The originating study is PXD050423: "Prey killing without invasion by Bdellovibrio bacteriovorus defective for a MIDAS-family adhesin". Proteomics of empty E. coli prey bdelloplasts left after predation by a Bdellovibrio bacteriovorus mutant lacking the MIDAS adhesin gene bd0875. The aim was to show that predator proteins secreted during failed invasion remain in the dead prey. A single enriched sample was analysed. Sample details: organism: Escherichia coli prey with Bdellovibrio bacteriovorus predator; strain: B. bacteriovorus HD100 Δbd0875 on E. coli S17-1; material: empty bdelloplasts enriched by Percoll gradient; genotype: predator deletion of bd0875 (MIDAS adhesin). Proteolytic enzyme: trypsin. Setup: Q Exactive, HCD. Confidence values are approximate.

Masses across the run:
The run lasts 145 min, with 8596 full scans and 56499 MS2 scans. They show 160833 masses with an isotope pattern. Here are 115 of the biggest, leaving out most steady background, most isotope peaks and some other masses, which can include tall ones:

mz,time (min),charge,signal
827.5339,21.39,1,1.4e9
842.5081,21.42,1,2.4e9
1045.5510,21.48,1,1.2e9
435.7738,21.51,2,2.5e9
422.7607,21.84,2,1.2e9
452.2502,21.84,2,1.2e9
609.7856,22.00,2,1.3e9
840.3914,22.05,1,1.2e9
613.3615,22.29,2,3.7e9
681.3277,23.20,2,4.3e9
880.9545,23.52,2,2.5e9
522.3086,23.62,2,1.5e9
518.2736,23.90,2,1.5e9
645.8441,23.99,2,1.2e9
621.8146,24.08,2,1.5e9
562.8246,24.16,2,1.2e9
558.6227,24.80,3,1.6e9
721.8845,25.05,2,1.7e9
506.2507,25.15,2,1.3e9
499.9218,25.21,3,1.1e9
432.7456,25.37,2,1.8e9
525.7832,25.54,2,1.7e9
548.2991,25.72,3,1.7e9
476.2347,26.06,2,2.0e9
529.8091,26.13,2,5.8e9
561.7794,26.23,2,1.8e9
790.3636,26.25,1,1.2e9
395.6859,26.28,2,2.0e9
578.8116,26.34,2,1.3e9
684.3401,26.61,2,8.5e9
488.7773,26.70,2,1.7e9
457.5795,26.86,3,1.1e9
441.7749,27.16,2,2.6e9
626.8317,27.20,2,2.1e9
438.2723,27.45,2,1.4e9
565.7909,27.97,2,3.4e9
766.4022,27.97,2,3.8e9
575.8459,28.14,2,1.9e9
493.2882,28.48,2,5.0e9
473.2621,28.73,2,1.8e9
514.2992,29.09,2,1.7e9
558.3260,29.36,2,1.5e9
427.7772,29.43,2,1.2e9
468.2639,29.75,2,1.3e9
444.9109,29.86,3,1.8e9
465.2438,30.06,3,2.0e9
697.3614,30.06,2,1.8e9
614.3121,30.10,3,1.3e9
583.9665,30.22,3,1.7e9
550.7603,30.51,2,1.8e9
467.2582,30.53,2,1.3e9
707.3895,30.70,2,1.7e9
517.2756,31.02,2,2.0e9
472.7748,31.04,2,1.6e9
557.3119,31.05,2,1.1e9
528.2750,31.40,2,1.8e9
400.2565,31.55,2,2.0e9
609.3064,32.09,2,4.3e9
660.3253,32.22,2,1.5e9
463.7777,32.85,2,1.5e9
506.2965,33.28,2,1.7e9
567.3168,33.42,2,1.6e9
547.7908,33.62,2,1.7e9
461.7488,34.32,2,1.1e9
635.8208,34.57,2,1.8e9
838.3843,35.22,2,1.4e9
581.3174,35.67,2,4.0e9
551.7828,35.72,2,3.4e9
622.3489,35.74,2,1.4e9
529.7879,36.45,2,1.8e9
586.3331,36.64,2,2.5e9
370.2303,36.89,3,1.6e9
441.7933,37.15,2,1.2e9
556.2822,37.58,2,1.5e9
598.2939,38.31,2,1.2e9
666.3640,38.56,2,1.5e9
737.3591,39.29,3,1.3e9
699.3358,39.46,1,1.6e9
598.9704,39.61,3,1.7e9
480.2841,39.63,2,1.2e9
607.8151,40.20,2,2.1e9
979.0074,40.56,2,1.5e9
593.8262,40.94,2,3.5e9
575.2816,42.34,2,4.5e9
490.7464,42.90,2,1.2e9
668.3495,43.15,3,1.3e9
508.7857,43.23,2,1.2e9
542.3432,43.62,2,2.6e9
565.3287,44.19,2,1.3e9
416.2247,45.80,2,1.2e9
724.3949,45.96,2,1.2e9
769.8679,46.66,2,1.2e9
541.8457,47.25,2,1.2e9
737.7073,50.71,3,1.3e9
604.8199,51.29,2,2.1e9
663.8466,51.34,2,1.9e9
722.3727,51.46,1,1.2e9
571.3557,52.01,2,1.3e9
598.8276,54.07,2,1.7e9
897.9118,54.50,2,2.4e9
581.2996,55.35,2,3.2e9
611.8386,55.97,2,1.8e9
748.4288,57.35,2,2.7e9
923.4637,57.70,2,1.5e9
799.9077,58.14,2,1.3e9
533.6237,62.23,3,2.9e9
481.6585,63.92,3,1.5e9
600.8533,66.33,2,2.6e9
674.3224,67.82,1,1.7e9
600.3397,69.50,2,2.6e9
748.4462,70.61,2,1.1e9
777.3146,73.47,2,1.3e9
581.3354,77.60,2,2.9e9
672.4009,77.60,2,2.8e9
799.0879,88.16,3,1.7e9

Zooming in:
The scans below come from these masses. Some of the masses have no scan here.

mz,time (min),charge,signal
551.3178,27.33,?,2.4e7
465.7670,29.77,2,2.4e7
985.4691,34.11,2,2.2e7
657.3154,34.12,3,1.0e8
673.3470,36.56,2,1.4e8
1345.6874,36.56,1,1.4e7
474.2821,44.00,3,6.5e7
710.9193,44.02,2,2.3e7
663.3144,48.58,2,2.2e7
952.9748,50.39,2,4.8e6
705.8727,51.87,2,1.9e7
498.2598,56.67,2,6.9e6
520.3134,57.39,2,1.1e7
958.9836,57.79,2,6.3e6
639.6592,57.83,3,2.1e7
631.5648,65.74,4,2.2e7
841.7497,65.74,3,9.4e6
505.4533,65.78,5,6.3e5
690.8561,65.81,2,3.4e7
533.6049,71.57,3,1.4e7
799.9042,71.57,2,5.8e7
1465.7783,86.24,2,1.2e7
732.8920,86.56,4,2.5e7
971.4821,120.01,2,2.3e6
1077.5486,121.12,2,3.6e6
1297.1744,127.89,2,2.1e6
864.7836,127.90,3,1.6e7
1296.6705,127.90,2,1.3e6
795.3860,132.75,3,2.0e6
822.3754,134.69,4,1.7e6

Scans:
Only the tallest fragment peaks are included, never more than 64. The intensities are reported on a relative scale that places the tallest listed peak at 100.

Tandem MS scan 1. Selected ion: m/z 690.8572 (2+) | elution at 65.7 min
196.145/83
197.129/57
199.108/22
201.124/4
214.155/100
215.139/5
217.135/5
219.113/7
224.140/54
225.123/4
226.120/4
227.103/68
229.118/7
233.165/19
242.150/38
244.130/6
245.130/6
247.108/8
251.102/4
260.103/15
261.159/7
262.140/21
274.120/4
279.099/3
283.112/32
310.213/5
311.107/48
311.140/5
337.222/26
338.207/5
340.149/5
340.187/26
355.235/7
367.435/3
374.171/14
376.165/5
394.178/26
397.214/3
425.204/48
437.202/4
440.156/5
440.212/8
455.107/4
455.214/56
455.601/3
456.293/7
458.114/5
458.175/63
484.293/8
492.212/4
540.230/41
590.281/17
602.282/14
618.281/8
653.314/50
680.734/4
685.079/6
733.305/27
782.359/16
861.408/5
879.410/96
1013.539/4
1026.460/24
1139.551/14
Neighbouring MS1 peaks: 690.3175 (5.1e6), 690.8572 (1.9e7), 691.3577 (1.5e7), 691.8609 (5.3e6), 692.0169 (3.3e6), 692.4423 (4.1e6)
Assignment: QIIFPEIDYDK, probability 0.99
Annotation:
199.108,int PE-CO
201.124,int ID-CO
214.155,a2
217.135,int FP-CO
224.140,b2-H2O
225.123,b2-NH3
227.103,int PE
229.118,int ID
233.165,int IF-CO
242.150,b2
244.130,y2-H2O
245.130,int FP
251.102,int DY-CO
261.159,int IF
262.140,y2
279.099,int DY
337.222,b3-H2O
338.207,b3-NH3
340.187,int PEI
355.235,b3
374.171,int FPE
425.204,y3
440.212,y7++
455.214,int PEID
484.293,b4-H2O
540.230,y4
618.281,int PEIDY
653.314,y5
733.305,int PEIDYD
782.359,y6
861.408,y7-H2O
879.410,y7
1139.551,y9

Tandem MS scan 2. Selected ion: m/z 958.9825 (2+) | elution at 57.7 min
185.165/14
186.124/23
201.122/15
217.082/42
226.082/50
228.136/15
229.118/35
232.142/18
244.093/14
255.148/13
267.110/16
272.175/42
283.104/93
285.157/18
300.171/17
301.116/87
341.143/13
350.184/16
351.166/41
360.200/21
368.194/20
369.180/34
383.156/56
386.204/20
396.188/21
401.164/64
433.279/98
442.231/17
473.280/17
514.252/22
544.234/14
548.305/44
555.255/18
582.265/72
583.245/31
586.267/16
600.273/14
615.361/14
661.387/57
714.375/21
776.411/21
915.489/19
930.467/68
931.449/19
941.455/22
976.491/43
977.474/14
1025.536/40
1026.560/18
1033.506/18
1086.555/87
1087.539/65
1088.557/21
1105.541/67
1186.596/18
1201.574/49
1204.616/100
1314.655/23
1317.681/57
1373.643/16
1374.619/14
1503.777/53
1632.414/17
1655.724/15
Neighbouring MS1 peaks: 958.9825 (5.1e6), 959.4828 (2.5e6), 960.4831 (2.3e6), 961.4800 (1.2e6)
Assignment: ENGLWIVEAEDIDTGKK, probability 0.99
Annotation:
186.124,int GK
201.122,int VE-CO
217.082,int DT
226.082,b2-H2O
229.118,int VE
244.093,b2
272.175,int LW-CO
283.104,b3-H2O
285.157,int NGL
300.171,int LW
301.116,b3
396.188,b4-H2O
433.279,y4
548.305,y5
582.265,b5-H2O
583.245,b5-NH3
600.273,b5
661.387,y6
776.411,y7
941.455,b8
976.491,y9
1087.539,y10-H2O
1105.541,y10
1186.596,y11-H2O
1204.616,y11
1317.681,y12
1503.777,y13

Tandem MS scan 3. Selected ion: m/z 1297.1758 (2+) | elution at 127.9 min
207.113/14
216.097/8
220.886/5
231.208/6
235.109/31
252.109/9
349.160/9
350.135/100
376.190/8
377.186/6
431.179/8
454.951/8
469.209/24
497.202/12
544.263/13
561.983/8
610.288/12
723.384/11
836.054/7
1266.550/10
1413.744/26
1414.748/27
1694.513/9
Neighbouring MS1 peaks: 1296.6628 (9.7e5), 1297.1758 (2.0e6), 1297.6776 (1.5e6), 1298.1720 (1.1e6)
Assignment: SFDFILNTVAAPHNLDDFTTLLK at M+1, probability 0.90
Annotation:
207.113,a2
216.097,int NT
235.109,b2
252.109,int HN
350.135,b3
376.190,int DFI
469.209,a4
497.202,b4
610.288,b5
723.384,b6
1413.744,b13
1414.748,b13 iso1

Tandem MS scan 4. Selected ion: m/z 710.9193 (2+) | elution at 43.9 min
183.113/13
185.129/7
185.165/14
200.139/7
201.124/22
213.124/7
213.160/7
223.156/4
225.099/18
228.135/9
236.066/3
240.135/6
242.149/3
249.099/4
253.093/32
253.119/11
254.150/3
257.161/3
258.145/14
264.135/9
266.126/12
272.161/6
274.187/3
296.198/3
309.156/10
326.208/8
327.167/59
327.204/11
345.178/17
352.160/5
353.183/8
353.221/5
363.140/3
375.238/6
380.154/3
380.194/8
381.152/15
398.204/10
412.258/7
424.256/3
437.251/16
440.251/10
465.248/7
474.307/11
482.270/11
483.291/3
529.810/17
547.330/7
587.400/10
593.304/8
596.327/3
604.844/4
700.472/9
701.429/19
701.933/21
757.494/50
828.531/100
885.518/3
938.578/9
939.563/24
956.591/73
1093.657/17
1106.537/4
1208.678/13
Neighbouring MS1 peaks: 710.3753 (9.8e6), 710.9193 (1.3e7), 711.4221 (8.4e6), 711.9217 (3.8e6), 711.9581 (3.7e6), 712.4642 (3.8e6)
Assignment: LVDHQAGLLSLVR, probability 0.99
Annotation:
183.113,int LS-H2O
185.165,a2
201.124,int LS
213.160,b2
225.099,int DH-CO
242.149,int AGL
253.093,int DH
257.161,y2-NH3
266.126,int HQ
274.187,y2
352.160,int VDH
381.152,int DHQ
437.251,a4
465.248,b4
474.307,y4
547.330,y10++
593.304,b5
596.327,y11-NH3++
604.844,y11++
700.472,y6
757.494,y7
828.531,y8
938.578,y9-H2O
939.563,y9-NH3
956.591,y9
1093.657,y10
1208.678,y11

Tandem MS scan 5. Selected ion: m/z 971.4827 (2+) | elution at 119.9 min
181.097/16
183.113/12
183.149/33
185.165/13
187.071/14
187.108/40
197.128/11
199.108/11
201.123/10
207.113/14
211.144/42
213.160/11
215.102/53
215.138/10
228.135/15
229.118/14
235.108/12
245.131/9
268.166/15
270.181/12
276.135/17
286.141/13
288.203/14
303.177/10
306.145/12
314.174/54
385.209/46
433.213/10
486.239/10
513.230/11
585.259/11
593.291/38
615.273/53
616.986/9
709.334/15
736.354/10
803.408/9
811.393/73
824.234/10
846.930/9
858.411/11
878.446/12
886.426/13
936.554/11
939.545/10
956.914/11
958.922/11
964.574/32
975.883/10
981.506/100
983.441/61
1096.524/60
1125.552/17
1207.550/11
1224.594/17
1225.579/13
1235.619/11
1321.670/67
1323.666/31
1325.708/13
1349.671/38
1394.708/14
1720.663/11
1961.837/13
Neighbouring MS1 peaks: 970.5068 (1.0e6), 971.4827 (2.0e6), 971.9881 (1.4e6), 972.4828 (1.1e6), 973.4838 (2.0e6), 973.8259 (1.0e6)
Assignment: not identified

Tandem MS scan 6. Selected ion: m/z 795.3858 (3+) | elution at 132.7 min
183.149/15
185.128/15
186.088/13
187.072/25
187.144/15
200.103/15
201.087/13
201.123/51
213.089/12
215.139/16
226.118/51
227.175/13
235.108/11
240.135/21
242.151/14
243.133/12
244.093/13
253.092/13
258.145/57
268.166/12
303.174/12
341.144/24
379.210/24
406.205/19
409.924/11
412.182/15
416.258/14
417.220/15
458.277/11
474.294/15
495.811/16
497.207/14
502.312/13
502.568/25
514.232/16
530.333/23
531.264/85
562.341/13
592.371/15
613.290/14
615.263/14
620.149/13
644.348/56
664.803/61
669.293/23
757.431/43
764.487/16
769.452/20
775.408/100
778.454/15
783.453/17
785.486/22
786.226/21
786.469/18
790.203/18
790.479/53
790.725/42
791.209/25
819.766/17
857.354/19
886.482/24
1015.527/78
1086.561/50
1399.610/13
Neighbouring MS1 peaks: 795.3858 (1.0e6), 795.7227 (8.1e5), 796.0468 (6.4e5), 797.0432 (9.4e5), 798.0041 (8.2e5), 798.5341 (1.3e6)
Assignment: GAPQDAEQMGISLAEELLNNGAR, probability 0.90
Annotation:
226.118,b3
240.135,int GIS-H2O
258.145,int GIS
303.174,y3
341.144,int PQD
412.182,int APQD
417.220,y4
514.232,y5-NH3
531.264,y5
644.348,y6
669.293,b7
757.431,y7
886.482,y8
1015.527,y9
1086.561,y10

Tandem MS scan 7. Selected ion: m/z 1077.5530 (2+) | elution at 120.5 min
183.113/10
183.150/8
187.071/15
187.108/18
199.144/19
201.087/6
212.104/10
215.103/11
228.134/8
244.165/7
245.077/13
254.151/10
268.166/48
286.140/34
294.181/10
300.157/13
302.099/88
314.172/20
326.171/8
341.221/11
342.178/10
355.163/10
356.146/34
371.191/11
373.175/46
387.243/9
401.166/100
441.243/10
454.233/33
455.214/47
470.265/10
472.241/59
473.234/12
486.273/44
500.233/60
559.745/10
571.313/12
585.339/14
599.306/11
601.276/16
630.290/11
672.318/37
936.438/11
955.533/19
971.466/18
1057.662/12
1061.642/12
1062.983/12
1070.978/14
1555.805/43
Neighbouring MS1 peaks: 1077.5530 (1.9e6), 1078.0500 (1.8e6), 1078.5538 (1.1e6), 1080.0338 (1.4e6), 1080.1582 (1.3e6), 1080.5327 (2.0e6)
Assignment: GEDVVVPGLFAVGEIAC[+57.0215]VSVH, probability 0.99
Annotation:
187.071,b2
228.134,int AVG
254.151,int VPG
268.166,int PGL
286.140,int VGE
300.157,int GEI
302.099,b3
314.172,int DVV
342.178,y3
371.191,int GEIA
373.175,a4
401.166,b4
441.243,y4
472.241,a5
486.273,int PGLFA
500.233,b5
571.313,a6
585.339,int PGLFAV
599.306,b6
601.276,y5
672.318,y6
971.466,y9
1555.805,y15

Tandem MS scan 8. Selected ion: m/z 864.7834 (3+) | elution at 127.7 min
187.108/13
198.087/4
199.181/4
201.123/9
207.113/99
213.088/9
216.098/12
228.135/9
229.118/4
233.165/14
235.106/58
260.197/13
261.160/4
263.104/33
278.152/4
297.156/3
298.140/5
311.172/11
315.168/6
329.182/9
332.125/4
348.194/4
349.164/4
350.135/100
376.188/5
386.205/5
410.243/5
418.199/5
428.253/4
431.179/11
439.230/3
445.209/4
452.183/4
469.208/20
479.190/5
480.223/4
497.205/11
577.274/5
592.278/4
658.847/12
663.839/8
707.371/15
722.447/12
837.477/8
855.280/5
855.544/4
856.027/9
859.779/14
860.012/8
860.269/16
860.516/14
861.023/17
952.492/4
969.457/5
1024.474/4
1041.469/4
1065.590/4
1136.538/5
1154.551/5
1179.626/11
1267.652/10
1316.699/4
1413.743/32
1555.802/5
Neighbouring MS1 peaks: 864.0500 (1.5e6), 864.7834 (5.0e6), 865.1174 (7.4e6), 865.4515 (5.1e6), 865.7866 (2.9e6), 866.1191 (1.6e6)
Assignment: SFDFILNTVAAPHNLDDFTTLLK, probability 0.99
Annotation:
198.087,int NT-H2O
201.123,int TV
207.113,a2
216.098,int NT
228.135,int LN
229.118,int LD
233.165,int FI-CO
235.106,b2
260.197,y2
261.160,int FI
263.104,int FD
297.156,int NTV-H2O
311.172,int LNT-H2O
315.168,int NTV
329.182,int LNT
332.125,b3-H2O
349.164,int PHN
350.135,b3
376.188,int DFI
386.205,int NTVA
428.253,int LNTV
469.208,a4
479.190,b4-H2O
480.223,int HNLD
497.205,b4
577.274,int PHNLD
592.278,b5-H2O
658.847,y11++
707.371,b13++
722.447,y6
837.477,y7
952.492,y8
1065.590,y9
1179.626,b11
1316.699,y11
1413.743,b13
1555.802,y14

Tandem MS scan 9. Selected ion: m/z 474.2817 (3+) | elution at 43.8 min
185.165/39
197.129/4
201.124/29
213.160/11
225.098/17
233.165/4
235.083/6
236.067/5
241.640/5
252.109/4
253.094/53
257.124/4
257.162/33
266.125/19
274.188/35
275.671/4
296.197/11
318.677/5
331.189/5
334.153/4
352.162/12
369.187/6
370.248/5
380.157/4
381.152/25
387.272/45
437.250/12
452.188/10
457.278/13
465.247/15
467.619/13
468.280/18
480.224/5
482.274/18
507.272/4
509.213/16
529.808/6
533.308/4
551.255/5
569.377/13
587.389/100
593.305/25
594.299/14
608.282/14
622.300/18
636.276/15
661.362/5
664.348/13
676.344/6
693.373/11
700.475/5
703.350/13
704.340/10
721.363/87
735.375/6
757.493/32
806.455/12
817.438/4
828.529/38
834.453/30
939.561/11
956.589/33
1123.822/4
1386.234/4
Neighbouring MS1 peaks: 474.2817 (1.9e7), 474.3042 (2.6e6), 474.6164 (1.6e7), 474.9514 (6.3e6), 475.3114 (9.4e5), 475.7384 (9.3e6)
Same neutral mass as scan 4, at another charge and at about the same time. Shared peaks include that scan's b2, b4, b5, y2, y6, y7, y8 and y9.
Assignment: LVDHQAGLLSLVR, probability 0.99
Annotation:
185.165,a2
201.124,int LS
213.160,b2
225.098,int DH-CO
253.094,int DH
257.124,int QAG
257.162,y2-NH3
266.125,int HQ
274.188,y2
352.162,int VDH
370.248,y3-NH3
381.152,int DHQ
387.272,y3
437.250,a4
452.188,int DHQA
457.278,y4-NH3
465.247,b4
468.280,precursor-H2O+++
480.224,int VDHQ
569.377,y5-H2O
587.389,y5
593.305,b5
664.348,b6
693.373,a7
700.475,y6
703.350,b7-H2O
704.340,b7-NH3
721.363,b7
757.493,y7
806.455,a8
828.529,y8
834.453,b8
939.561,y9-NH3
956.589,y9

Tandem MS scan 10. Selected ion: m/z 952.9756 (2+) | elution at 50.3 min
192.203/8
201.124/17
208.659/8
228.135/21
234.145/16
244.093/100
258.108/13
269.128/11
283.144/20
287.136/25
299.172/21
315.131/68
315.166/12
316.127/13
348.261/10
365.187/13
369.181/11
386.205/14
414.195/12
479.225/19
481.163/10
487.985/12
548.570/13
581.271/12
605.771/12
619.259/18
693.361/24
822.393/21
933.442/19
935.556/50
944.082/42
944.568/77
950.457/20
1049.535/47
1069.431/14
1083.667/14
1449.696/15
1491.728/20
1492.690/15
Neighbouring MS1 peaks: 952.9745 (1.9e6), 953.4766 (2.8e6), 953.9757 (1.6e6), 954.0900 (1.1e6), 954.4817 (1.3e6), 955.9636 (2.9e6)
Assignment: GDAAVTGQGVVQETLNMSK, probability 0.99
Annotation:
201.124,int VT
228.135,int VQ
234.145,y2
244.093,b3
258.108,int QE
287.136,a4
315.131,b4
365.187,y3
386.205,a5
414.195,b5
479.225,y4
693.361,y6
822.393,y7
933.442,y8-NH3
950.457,y8
1049.535,y9
1491.728,y14

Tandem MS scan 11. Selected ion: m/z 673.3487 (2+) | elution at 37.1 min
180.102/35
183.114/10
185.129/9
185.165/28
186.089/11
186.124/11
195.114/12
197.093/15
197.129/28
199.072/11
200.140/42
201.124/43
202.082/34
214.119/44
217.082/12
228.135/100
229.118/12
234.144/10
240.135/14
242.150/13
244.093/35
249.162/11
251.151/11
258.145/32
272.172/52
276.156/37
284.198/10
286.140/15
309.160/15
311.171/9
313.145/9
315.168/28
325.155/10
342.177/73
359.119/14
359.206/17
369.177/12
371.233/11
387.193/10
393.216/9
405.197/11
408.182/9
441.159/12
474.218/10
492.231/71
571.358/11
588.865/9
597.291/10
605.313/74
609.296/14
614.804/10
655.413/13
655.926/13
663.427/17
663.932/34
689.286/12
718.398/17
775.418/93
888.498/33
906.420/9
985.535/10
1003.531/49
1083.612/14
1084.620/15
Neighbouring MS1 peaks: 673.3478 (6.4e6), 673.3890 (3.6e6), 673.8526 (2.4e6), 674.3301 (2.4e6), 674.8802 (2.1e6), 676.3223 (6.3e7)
Assignment: VNEDLGLLSEEK, probability 0.99
Annotation:
186.124,a2
197.093,b2-NH3
214.119,b2
258.145,y2-H2O
276.156,y2
284.198,int LGL
286.140,int DLG
315.168,a3
325.155,b3-H2O
359.119,int NED
405.197,y3
441.159,b4-NH3
474.218,y4-H2O
492.231,y4
605.313,y5
614.804,y11-H2O++
718.398,y6
775.418,y7
888.498,y8
1003.531,y9

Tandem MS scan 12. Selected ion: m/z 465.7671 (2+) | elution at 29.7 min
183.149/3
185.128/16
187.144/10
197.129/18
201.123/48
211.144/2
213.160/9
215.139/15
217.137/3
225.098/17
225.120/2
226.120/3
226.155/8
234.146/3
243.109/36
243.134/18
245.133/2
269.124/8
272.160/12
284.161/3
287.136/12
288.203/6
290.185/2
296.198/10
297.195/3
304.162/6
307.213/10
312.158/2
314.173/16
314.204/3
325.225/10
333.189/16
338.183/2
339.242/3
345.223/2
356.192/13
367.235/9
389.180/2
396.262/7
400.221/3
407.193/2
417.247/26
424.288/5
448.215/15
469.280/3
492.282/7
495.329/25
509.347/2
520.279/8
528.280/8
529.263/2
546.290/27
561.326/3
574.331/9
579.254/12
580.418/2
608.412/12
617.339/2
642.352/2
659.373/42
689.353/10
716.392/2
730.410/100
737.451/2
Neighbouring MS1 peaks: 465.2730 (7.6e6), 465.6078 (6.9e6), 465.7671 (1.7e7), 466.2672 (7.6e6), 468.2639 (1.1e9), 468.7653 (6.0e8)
Assignment: SLALEIER, probability 0.99
Annotation:
185.128,int LA
201.123,b2
215.139,int LE-CO
243.134,int LE
272.160,b3
287.136,y2-NH3
304.162,y2
314.173,int ALE
367.235,b4-H2O
400.221,y3-NH3
417.247,y3
528.280,y4-H2O
529.263,y4-NH3
546.290,y4
642.352,y5-NH3
659.373,y5
730.410,y6
Likely co-fragmented peptide: KYDIPVVMDSAR (3+, m/z 465.24): y3 333.189, b3 407.193, y4 448.215, b4 520.279, y5 579.254

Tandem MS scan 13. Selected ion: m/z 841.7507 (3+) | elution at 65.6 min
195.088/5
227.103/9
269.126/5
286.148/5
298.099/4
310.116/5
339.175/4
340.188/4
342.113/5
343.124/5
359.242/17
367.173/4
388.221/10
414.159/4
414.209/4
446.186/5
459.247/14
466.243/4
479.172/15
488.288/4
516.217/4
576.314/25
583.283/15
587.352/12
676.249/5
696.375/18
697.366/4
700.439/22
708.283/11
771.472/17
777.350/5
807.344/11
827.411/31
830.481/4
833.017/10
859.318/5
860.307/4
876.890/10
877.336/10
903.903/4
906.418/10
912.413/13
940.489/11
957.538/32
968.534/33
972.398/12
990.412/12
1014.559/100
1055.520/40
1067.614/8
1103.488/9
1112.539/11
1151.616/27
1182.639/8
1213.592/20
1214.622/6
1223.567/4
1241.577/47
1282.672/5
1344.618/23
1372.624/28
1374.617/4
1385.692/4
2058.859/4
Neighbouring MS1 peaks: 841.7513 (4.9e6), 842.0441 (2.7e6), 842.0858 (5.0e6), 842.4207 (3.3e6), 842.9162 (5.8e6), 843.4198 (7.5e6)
Assignment: ERAPELMIDGEMHGDAALVEAIR, probability 0.99
Annotation:
195.088,int HG
227.103,int PE
269.126,b2-NH3
286.148,b2
310.116,int HGD
339.175,b3-H2O
340.188,int PEL
359.242,y3
414.209,b7++
488.288,y4
576.314,y11++
583.283,b5
587.352,y5
696.375,b6
700.439,y6
771.472,y7
827.411,b7
876.890,b16++
903.903,b17-NH3++
912.413,b17++
940.489,b8
957.538,y9
1014.559,y10
1055.520,b9
1112.539,b10
1151.616,y11
1213.592,a11
1223.567,b11-H2O
1241.577,b11
1282.672,y12
1372.624,b12

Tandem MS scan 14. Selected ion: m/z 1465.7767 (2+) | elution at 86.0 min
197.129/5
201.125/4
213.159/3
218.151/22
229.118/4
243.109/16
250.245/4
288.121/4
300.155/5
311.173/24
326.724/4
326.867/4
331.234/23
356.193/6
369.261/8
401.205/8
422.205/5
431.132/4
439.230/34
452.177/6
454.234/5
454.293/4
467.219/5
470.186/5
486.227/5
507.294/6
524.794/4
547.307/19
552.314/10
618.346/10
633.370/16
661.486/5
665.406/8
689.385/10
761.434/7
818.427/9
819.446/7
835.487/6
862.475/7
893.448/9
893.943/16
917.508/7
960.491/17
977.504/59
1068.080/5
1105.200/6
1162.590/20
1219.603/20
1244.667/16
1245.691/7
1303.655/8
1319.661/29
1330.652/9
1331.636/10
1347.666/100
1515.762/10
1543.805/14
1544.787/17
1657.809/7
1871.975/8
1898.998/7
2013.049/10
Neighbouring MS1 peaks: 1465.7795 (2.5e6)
Assignment: RLVTYQTDANGQPVNQILVEAATDIAK at M+2, probability 0.95
Annotation:
197.129,int PV
201.125,y2-NH3
213.159,int LV
218.151,y2
229.118,int VE
243.109,int NQ
288.121,int TDA
300.155,int VEA
311.173,int PVN
331.234,y3
356.193,int NQI
369.261,b3
401.205,int ATDI
439.230,int QPVN
547.307,y5
552.314,int PVNQI
618.346,y6
633.370,b5
689.385,y7
761.434,b6
818.427,y8
862.475,b7
893.448,b16++
893.943,b16++ iso1
917.508,y9
960.491,b8-NH3
977.504,b8
1162.590,b10
1219.603,b11
1330.652,b12-NH3
1347.666,b12
1543.805,b14
1657.809,b15
1898.998,b17

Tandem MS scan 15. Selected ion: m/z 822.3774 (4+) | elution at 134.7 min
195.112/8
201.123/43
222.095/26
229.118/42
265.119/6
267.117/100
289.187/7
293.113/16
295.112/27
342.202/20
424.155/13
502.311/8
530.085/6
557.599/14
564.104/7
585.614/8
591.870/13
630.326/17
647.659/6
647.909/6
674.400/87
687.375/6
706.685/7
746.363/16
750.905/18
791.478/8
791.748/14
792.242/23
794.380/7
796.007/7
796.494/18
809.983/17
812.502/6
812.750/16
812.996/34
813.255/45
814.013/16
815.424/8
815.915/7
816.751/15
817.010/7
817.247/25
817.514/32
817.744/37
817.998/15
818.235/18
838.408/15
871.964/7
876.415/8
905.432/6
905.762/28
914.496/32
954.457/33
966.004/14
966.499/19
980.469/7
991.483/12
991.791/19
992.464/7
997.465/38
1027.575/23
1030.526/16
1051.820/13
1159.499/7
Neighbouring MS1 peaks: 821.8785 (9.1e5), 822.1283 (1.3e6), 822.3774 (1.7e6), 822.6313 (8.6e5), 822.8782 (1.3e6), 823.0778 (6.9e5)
Assignment: no reliable match

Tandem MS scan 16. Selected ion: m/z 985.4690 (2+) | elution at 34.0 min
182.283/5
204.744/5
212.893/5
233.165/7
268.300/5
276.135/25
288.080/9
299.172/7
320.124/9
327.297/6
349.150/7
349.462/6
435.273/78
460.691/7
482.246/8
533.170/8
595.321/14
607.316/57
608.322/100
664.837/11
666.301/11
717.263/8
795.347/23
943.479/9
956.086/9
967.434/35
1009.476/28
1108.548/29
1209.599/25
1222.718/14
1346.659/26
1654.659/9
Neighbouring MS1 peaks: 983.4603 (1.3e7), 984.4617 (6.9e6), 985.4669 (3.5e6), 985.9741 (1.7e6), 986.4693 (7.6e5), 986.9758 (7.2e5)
Assignment: FQYGQHTVTLETGMMAR, probability 0.90
Annotation:
276.135,b2
349.150,int QYG
664.837,y12-H2O++
666.301,y6
795.347,y7
1009.476,y9
1108.548,y10
1209.599,y11
1346.659,y12

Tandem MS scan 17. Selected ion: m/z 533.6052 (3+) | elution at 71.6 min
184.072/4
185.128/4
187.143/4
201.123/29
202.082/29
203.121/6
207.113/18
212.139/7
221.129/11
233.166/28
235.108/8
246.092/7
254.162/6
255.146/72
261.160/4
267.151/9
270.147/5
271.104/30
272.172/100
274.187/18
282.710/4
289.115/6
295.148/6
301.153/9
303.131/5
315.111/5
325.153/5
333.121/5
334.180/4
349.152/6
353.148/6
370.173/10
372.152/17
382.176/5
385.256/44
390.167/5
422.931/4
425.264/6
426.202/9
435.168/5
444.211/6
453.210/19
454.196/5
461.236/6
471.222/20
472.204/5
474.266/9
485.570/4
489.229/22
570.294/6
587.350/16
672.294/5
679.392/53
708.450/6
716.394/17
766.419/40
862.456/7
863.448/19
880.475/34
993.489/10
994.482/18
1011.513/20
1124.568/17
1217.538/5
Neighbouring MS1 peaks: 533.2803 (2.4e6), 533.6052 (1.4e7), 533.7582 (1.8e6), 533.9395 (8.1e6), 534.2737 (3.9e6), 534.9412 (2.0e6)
Assignment: VTSNSVMNSFFIPR, probability 0.99
Annotation:
184.072,int SN-H2O
201.123,b2
202.082,int SN
207.113,int SF-CO
233.166,int FI-CO
235.108,int SF
246.092,int MN
254.162,y2-H2O
255.146,y2-NH3
261.160,int FI
270.147,b3-H2O
271.104,int SNS-H2O
272.172,y2
289.115,int SNS
301.153,int NSV
303.131,int TSN
315.111,int MNS-H2O
333.121,int MNS
349.152,int NSF
382.176,int SFF
385.256,y3
461.236,a5
471.222,b5-H2O
472.204,b5-NH3
489.229,b5
570.294,b6-H2O
679.392,y5
766.419,y6
862.456,y7-H2O
863.448,y7-NH3
880.475,y7
993.489,y8-H2O
994.482,y8-NH3
1011.513,y8

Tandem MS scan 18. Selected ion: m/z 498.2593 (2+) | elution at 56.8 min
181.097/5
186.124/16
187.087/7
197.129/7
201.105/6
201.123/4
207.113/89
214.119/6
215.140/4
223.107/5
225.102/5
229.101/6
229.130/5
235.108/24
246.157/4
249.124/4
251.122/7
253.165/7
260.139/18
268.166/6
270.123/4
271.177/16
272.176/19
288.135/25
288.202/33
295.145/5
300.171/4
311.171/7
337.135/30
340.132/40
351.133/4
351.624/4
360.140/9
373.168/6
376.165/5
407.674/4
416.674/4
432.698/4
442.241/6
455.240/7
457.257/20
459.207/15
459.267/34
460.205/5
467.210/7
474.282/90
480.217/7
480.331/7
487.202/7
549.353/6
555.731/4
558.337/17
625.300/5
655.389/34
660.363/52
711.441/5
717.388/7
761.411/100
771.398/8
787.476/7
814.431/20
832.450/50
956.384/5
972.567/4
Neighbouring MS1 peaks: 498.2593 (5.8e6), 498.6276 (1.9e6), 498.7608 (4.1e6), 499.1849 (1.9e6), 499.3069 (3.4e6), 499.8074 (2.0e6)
Assignment: YATWWIR, probability 0.99
Annotation:
207.113,a2
235.108,b2
260.139,int TW-CO
270.123,int TW-H2O
271.177,y2-NH3
272.176,int WI-CO
288.135,int TW
288.202,y2
300.171,int WI
373.168,int WW
457.257,y3-NH3
474.282,y3
660.363,y4
761.411,y5
814.431,y6-H2O
832.450,y6

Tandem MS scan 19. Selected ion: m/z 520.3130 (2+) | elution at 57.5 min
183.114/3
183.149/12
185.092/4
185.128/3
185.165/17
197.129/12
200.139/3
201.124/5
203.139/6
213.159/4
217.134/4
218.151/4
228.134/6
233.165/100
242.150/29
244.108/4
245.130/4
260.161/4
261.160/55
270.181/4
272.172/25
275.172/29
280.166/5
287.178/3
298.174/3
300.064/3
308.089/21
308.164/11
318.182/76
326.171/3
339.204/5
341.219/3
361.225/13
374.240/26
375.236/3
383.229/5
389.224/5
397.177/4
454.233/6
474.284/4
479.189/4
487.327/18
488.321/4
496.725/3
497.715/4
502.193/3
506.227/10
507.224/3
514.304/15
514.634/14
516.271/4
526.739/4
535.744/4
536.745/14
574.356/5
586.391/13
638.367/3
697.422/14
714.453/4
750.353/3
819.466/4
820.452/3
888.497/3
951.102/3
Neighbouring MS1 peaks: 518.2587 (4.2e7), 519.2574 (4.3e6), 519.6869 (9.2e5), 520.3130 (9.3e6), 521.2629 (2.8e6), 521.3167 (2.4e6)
Assignment: [-17.0265]-QTIQVIVGAK, probability 0.99
Annotation:
185.092,a2
200.139,y2-H2O
201.124,y2-NH3
218.151,y2
228.134,int VGA
270.181,int IVG
275.172,y3
298.174,a3
308.164,b3-H2O
326.171,b3
341.219,int IQV
374.240,y4
454.233,b4
487.327,y5
586.391,y6
697.422,y7-NH3
714.453,y7

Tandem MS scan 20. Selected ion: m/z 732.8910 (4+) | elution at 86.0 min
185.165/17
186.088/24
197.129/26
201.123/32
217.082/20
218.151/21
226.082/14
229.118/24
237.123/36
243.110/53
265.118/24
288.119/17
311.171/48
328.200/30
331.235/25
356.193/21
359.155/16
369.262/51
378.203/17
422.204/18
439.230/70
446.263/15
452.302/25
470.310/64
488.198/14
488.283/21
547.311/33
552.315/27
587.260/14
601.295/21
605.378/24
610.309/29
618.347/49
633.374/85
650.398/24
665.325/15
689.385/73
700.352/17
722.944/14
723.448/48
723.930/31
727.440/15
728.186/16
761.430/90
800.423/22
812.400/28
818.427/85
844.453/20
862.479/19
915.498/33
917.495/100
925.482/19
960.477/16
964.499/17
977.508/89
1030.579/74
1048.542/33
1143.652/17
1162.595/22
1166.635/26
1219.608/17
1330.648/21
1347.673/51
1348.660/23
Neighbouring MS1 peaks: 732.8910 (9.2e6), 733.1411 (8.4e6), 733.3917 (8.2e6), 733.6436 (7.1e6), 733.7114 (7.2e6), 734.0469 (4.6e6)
Assignment: RLVTYQTDANGQPVNQILVEAATDIAK, probability 0.99
Annotation:
186.088,int AN
197.129,int PV
201.123,y2-NH3
217.082,int TD
218.151,y2
229.118,int VE
237.123,int TY-CO
243.110,int NQ
265.118,int TY
288.119,int TDA
311.171,int PVN
331.235,y3
356.193,int NQI
359.155,int AATD
369.262,b3
439.230,int QPVN
446.263,y4
452.302,b4-H2O
470.310,b4
547.311,y5
552.315,int PVNQI
605.378,a5
610.309,b11++
618.347,y6
633.374,b5
689.385,y7
761.430,b6
800.423,y8-H2O
818.427,y8
862.479,b7
917.495,y9
960.477,b8-NH3
977.508,b8
1030.579,y10
1048.542,b9
1162.595,b10
1219.608,b11
1330.648,b12-NH3
1347.673,b12

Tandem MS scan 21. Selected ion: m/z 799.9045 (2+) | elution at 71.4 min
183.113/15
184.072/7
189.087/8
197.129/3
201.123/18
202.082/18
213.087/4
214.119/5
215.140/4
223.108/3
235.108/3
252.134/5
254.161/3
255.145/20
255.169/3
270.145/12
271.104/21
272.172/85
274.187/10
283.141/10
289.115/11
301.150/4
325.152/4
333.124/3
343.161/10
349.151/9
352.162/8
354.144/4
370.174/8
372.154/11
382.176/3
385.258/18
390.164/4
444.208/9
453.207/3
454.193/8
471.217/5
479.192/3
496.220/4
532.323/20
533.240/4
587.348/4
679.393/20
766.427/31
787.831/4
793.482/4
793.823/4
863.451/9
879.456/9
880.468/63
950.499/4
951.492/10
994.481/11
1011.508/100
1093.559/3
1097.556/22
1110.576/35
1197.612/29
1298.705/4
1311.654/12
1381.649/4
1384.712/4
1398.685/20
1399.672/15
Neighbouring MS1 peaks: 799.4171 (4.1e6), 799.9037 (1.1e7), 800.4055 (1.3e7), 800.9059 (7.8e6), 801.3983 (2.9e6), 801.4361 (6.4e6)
The same neutral mass as scan 17, at another charge and at about the same time. Recurring here: that scan's b2, y2, y3, y5, y6, y7 and y8.
Assignment: VTSNSVMNSFFIPR, probability 0.99
Annotation:
183.113,b2-H2O
184.072,int SN-H2O
189.087,int TS
201.123,b2
202.082,int SN
235.108,int SF
254.161,y2-H2O
255.145,y2-NH3
270.145,b3-H2O
271.104,int SNS-H2O
272.172,y2
283.141,int NSV-H2O
289.115,int SNS
301.150,int NSV
333.124,int MNS
349.151,int NSF
382.176,int SFF
385.258,y3
390.164,int TSNS
471.217,b5-H2O
496.220,int NSFF
532.323,y4
679.393,y5
766.427,y6
880.468,y7
994.481,y8-NH3
1011.508,y8
1093.559,y9-NH3
1110.576,y9
1197.612,y10
1311.654,y11
1381.649,y12-NH3
1398.685,y12

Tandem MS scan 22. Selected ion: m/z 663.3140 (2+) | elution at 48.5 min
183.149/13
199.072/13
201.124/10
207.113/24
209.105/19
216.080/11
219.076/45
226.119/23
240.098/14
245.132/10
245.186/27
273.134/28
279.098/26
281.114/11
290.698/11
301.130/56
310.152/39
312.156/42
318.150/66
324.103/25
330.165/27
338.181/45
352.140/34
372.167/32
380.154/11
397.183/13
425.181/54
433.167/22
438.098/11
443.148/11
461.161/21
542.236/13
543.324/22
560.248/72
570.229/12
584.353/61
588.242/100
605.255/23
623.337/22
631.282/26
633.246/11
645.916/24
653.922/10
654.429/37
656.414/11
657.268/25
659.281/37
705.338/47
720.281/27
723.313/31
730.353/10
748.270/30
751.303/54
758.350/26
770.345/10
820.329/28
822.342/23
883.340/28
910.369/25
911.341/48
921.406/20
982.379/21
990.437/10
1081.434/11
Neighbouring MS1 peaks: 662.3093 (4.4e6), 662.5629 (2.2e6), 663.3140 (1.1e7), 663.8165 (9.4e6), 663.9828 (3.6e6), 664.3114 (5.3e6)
Assignment: VAYDTAHYC[+57.0215]LL, probability 0.55
Annotation:
245.186,y2
705.338,y5
730.353,a7
758.350,b7
921.406,b8
1081.434,b9

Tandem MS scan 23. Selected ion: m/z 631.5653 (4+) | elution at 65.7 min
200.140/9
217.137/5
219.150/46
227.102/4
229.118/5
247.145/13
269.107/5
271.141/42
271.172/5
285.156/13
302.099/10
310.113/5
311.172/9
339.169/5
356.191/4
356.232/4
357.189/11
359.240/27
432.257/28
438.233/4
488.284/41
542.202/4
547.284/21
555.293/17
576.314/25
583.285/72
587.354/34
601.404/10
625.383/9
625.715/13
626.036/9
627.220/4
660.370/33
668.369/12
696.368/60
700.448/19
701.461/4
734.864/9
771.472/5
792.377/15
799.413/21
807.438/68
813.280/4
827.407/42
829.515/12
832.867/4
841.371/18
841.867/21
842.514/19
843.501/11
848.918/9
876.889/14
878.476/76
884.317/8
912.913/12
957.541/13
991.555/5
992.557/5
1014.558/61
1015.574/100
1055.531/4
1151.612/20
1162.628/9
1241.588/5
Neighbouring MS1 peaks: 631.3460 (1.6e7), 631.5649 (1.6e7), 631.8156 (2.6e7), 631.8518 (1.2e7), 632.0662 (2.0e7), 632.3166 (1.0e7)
Same neutral mass as scan 13, in a different charge state and at about the same time. The peaks in common include that scan's y4, y5, y6, y7, y9, y10, y11 and y11++.
Assignment: ERAPELMIDGEMHGDAALVEAIR, probability 0.99
Annotation:
227.102,int PE
229.118,int ID
269.107,int MH
271.172,y2-NH3
302.099,int DGE
310.113,int HGD
357.189,b3
359.240,y3
488.284,y4
555.293,a5
576.314,y11++
583.285,b5
587.354,y5
668.369,a6
696.368,b6
700.448,y6
734.864,y14++
771.472,y7
792.377,y15++
799.413,a7
827.407,b7
832.867,b15-NH3++
841.371,b15++
841.867,b15++ iso1
842.514,y8
848.918,y16++
876.889,b16++
957.541,y9
1014.558,y10
1055.531,b9
1151.612,y11
1241.588,b11

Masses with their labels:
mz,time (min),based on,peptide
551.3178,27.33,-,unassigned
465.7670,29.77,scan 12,SLALEIER
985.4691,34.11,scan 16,FQYGQHTVTLETGMMAR
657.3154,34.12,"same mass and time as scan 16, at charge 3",FQYGQHTVTLETGMMAR
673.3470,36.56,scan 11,VNEDLGLLSEEK
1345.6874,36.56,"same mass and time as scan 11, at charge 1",VNEDLGLLSEEK
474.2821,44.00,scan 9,LVDHQAGLLSLVR
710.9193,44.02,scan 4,LVDHQAGLLSLVR
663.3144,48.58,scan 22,VAYDTAHYC[+57.0215]LL (uncertain)
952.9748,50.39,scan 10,GDAAVTGQGVVQETLNMSK
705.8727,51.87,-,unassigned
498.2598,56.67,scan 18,YATWWIR
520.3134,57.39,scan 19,[-17.0265]-QTIQVIVGAK
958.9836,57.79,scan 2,ENGLWIVEAEDIDTGKK
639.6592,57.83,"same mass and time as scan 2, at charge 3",ENGLWIVEAEDIDTGKK
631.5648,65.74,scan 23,ERAPELMIDGEMHGDAALVEAIR
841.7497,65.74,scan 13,ERAPELMIDGEMHGDAALVEAIR
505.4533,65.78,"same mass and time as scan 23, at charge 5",ERAPELMIDGEMHGDAALVEAIR
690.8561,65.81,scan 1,QIIFPEIDYDK
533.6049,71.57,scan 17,VTSNSVMNSFFIPR
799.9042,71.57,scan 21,VTSNSVMNSFFIPR
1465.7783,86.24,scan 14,RLVTYQTDANGQPVNQILVEAATDIAK at M+2
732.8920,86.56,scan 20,RLVTYQTDANGQPVNQILVEAATDIAK
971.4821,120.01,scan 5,unassigned
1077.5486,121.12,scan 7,GEDVVVPGLFAVGEIAC[+57.0215]VSVH
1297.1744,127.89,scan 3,SFDFILNTVAAPHNLDDFTTLLK at M+1
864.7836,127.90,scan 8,SFDFILNTVAAPHNLDDFTTLLK
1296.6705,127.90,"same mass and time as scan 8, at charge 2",SFDFILNTVAAPHNLDDFTTLLK
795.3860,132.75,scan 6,GAPQDAEQMGISLAEELLNNGAR
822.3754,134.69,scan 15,unassigned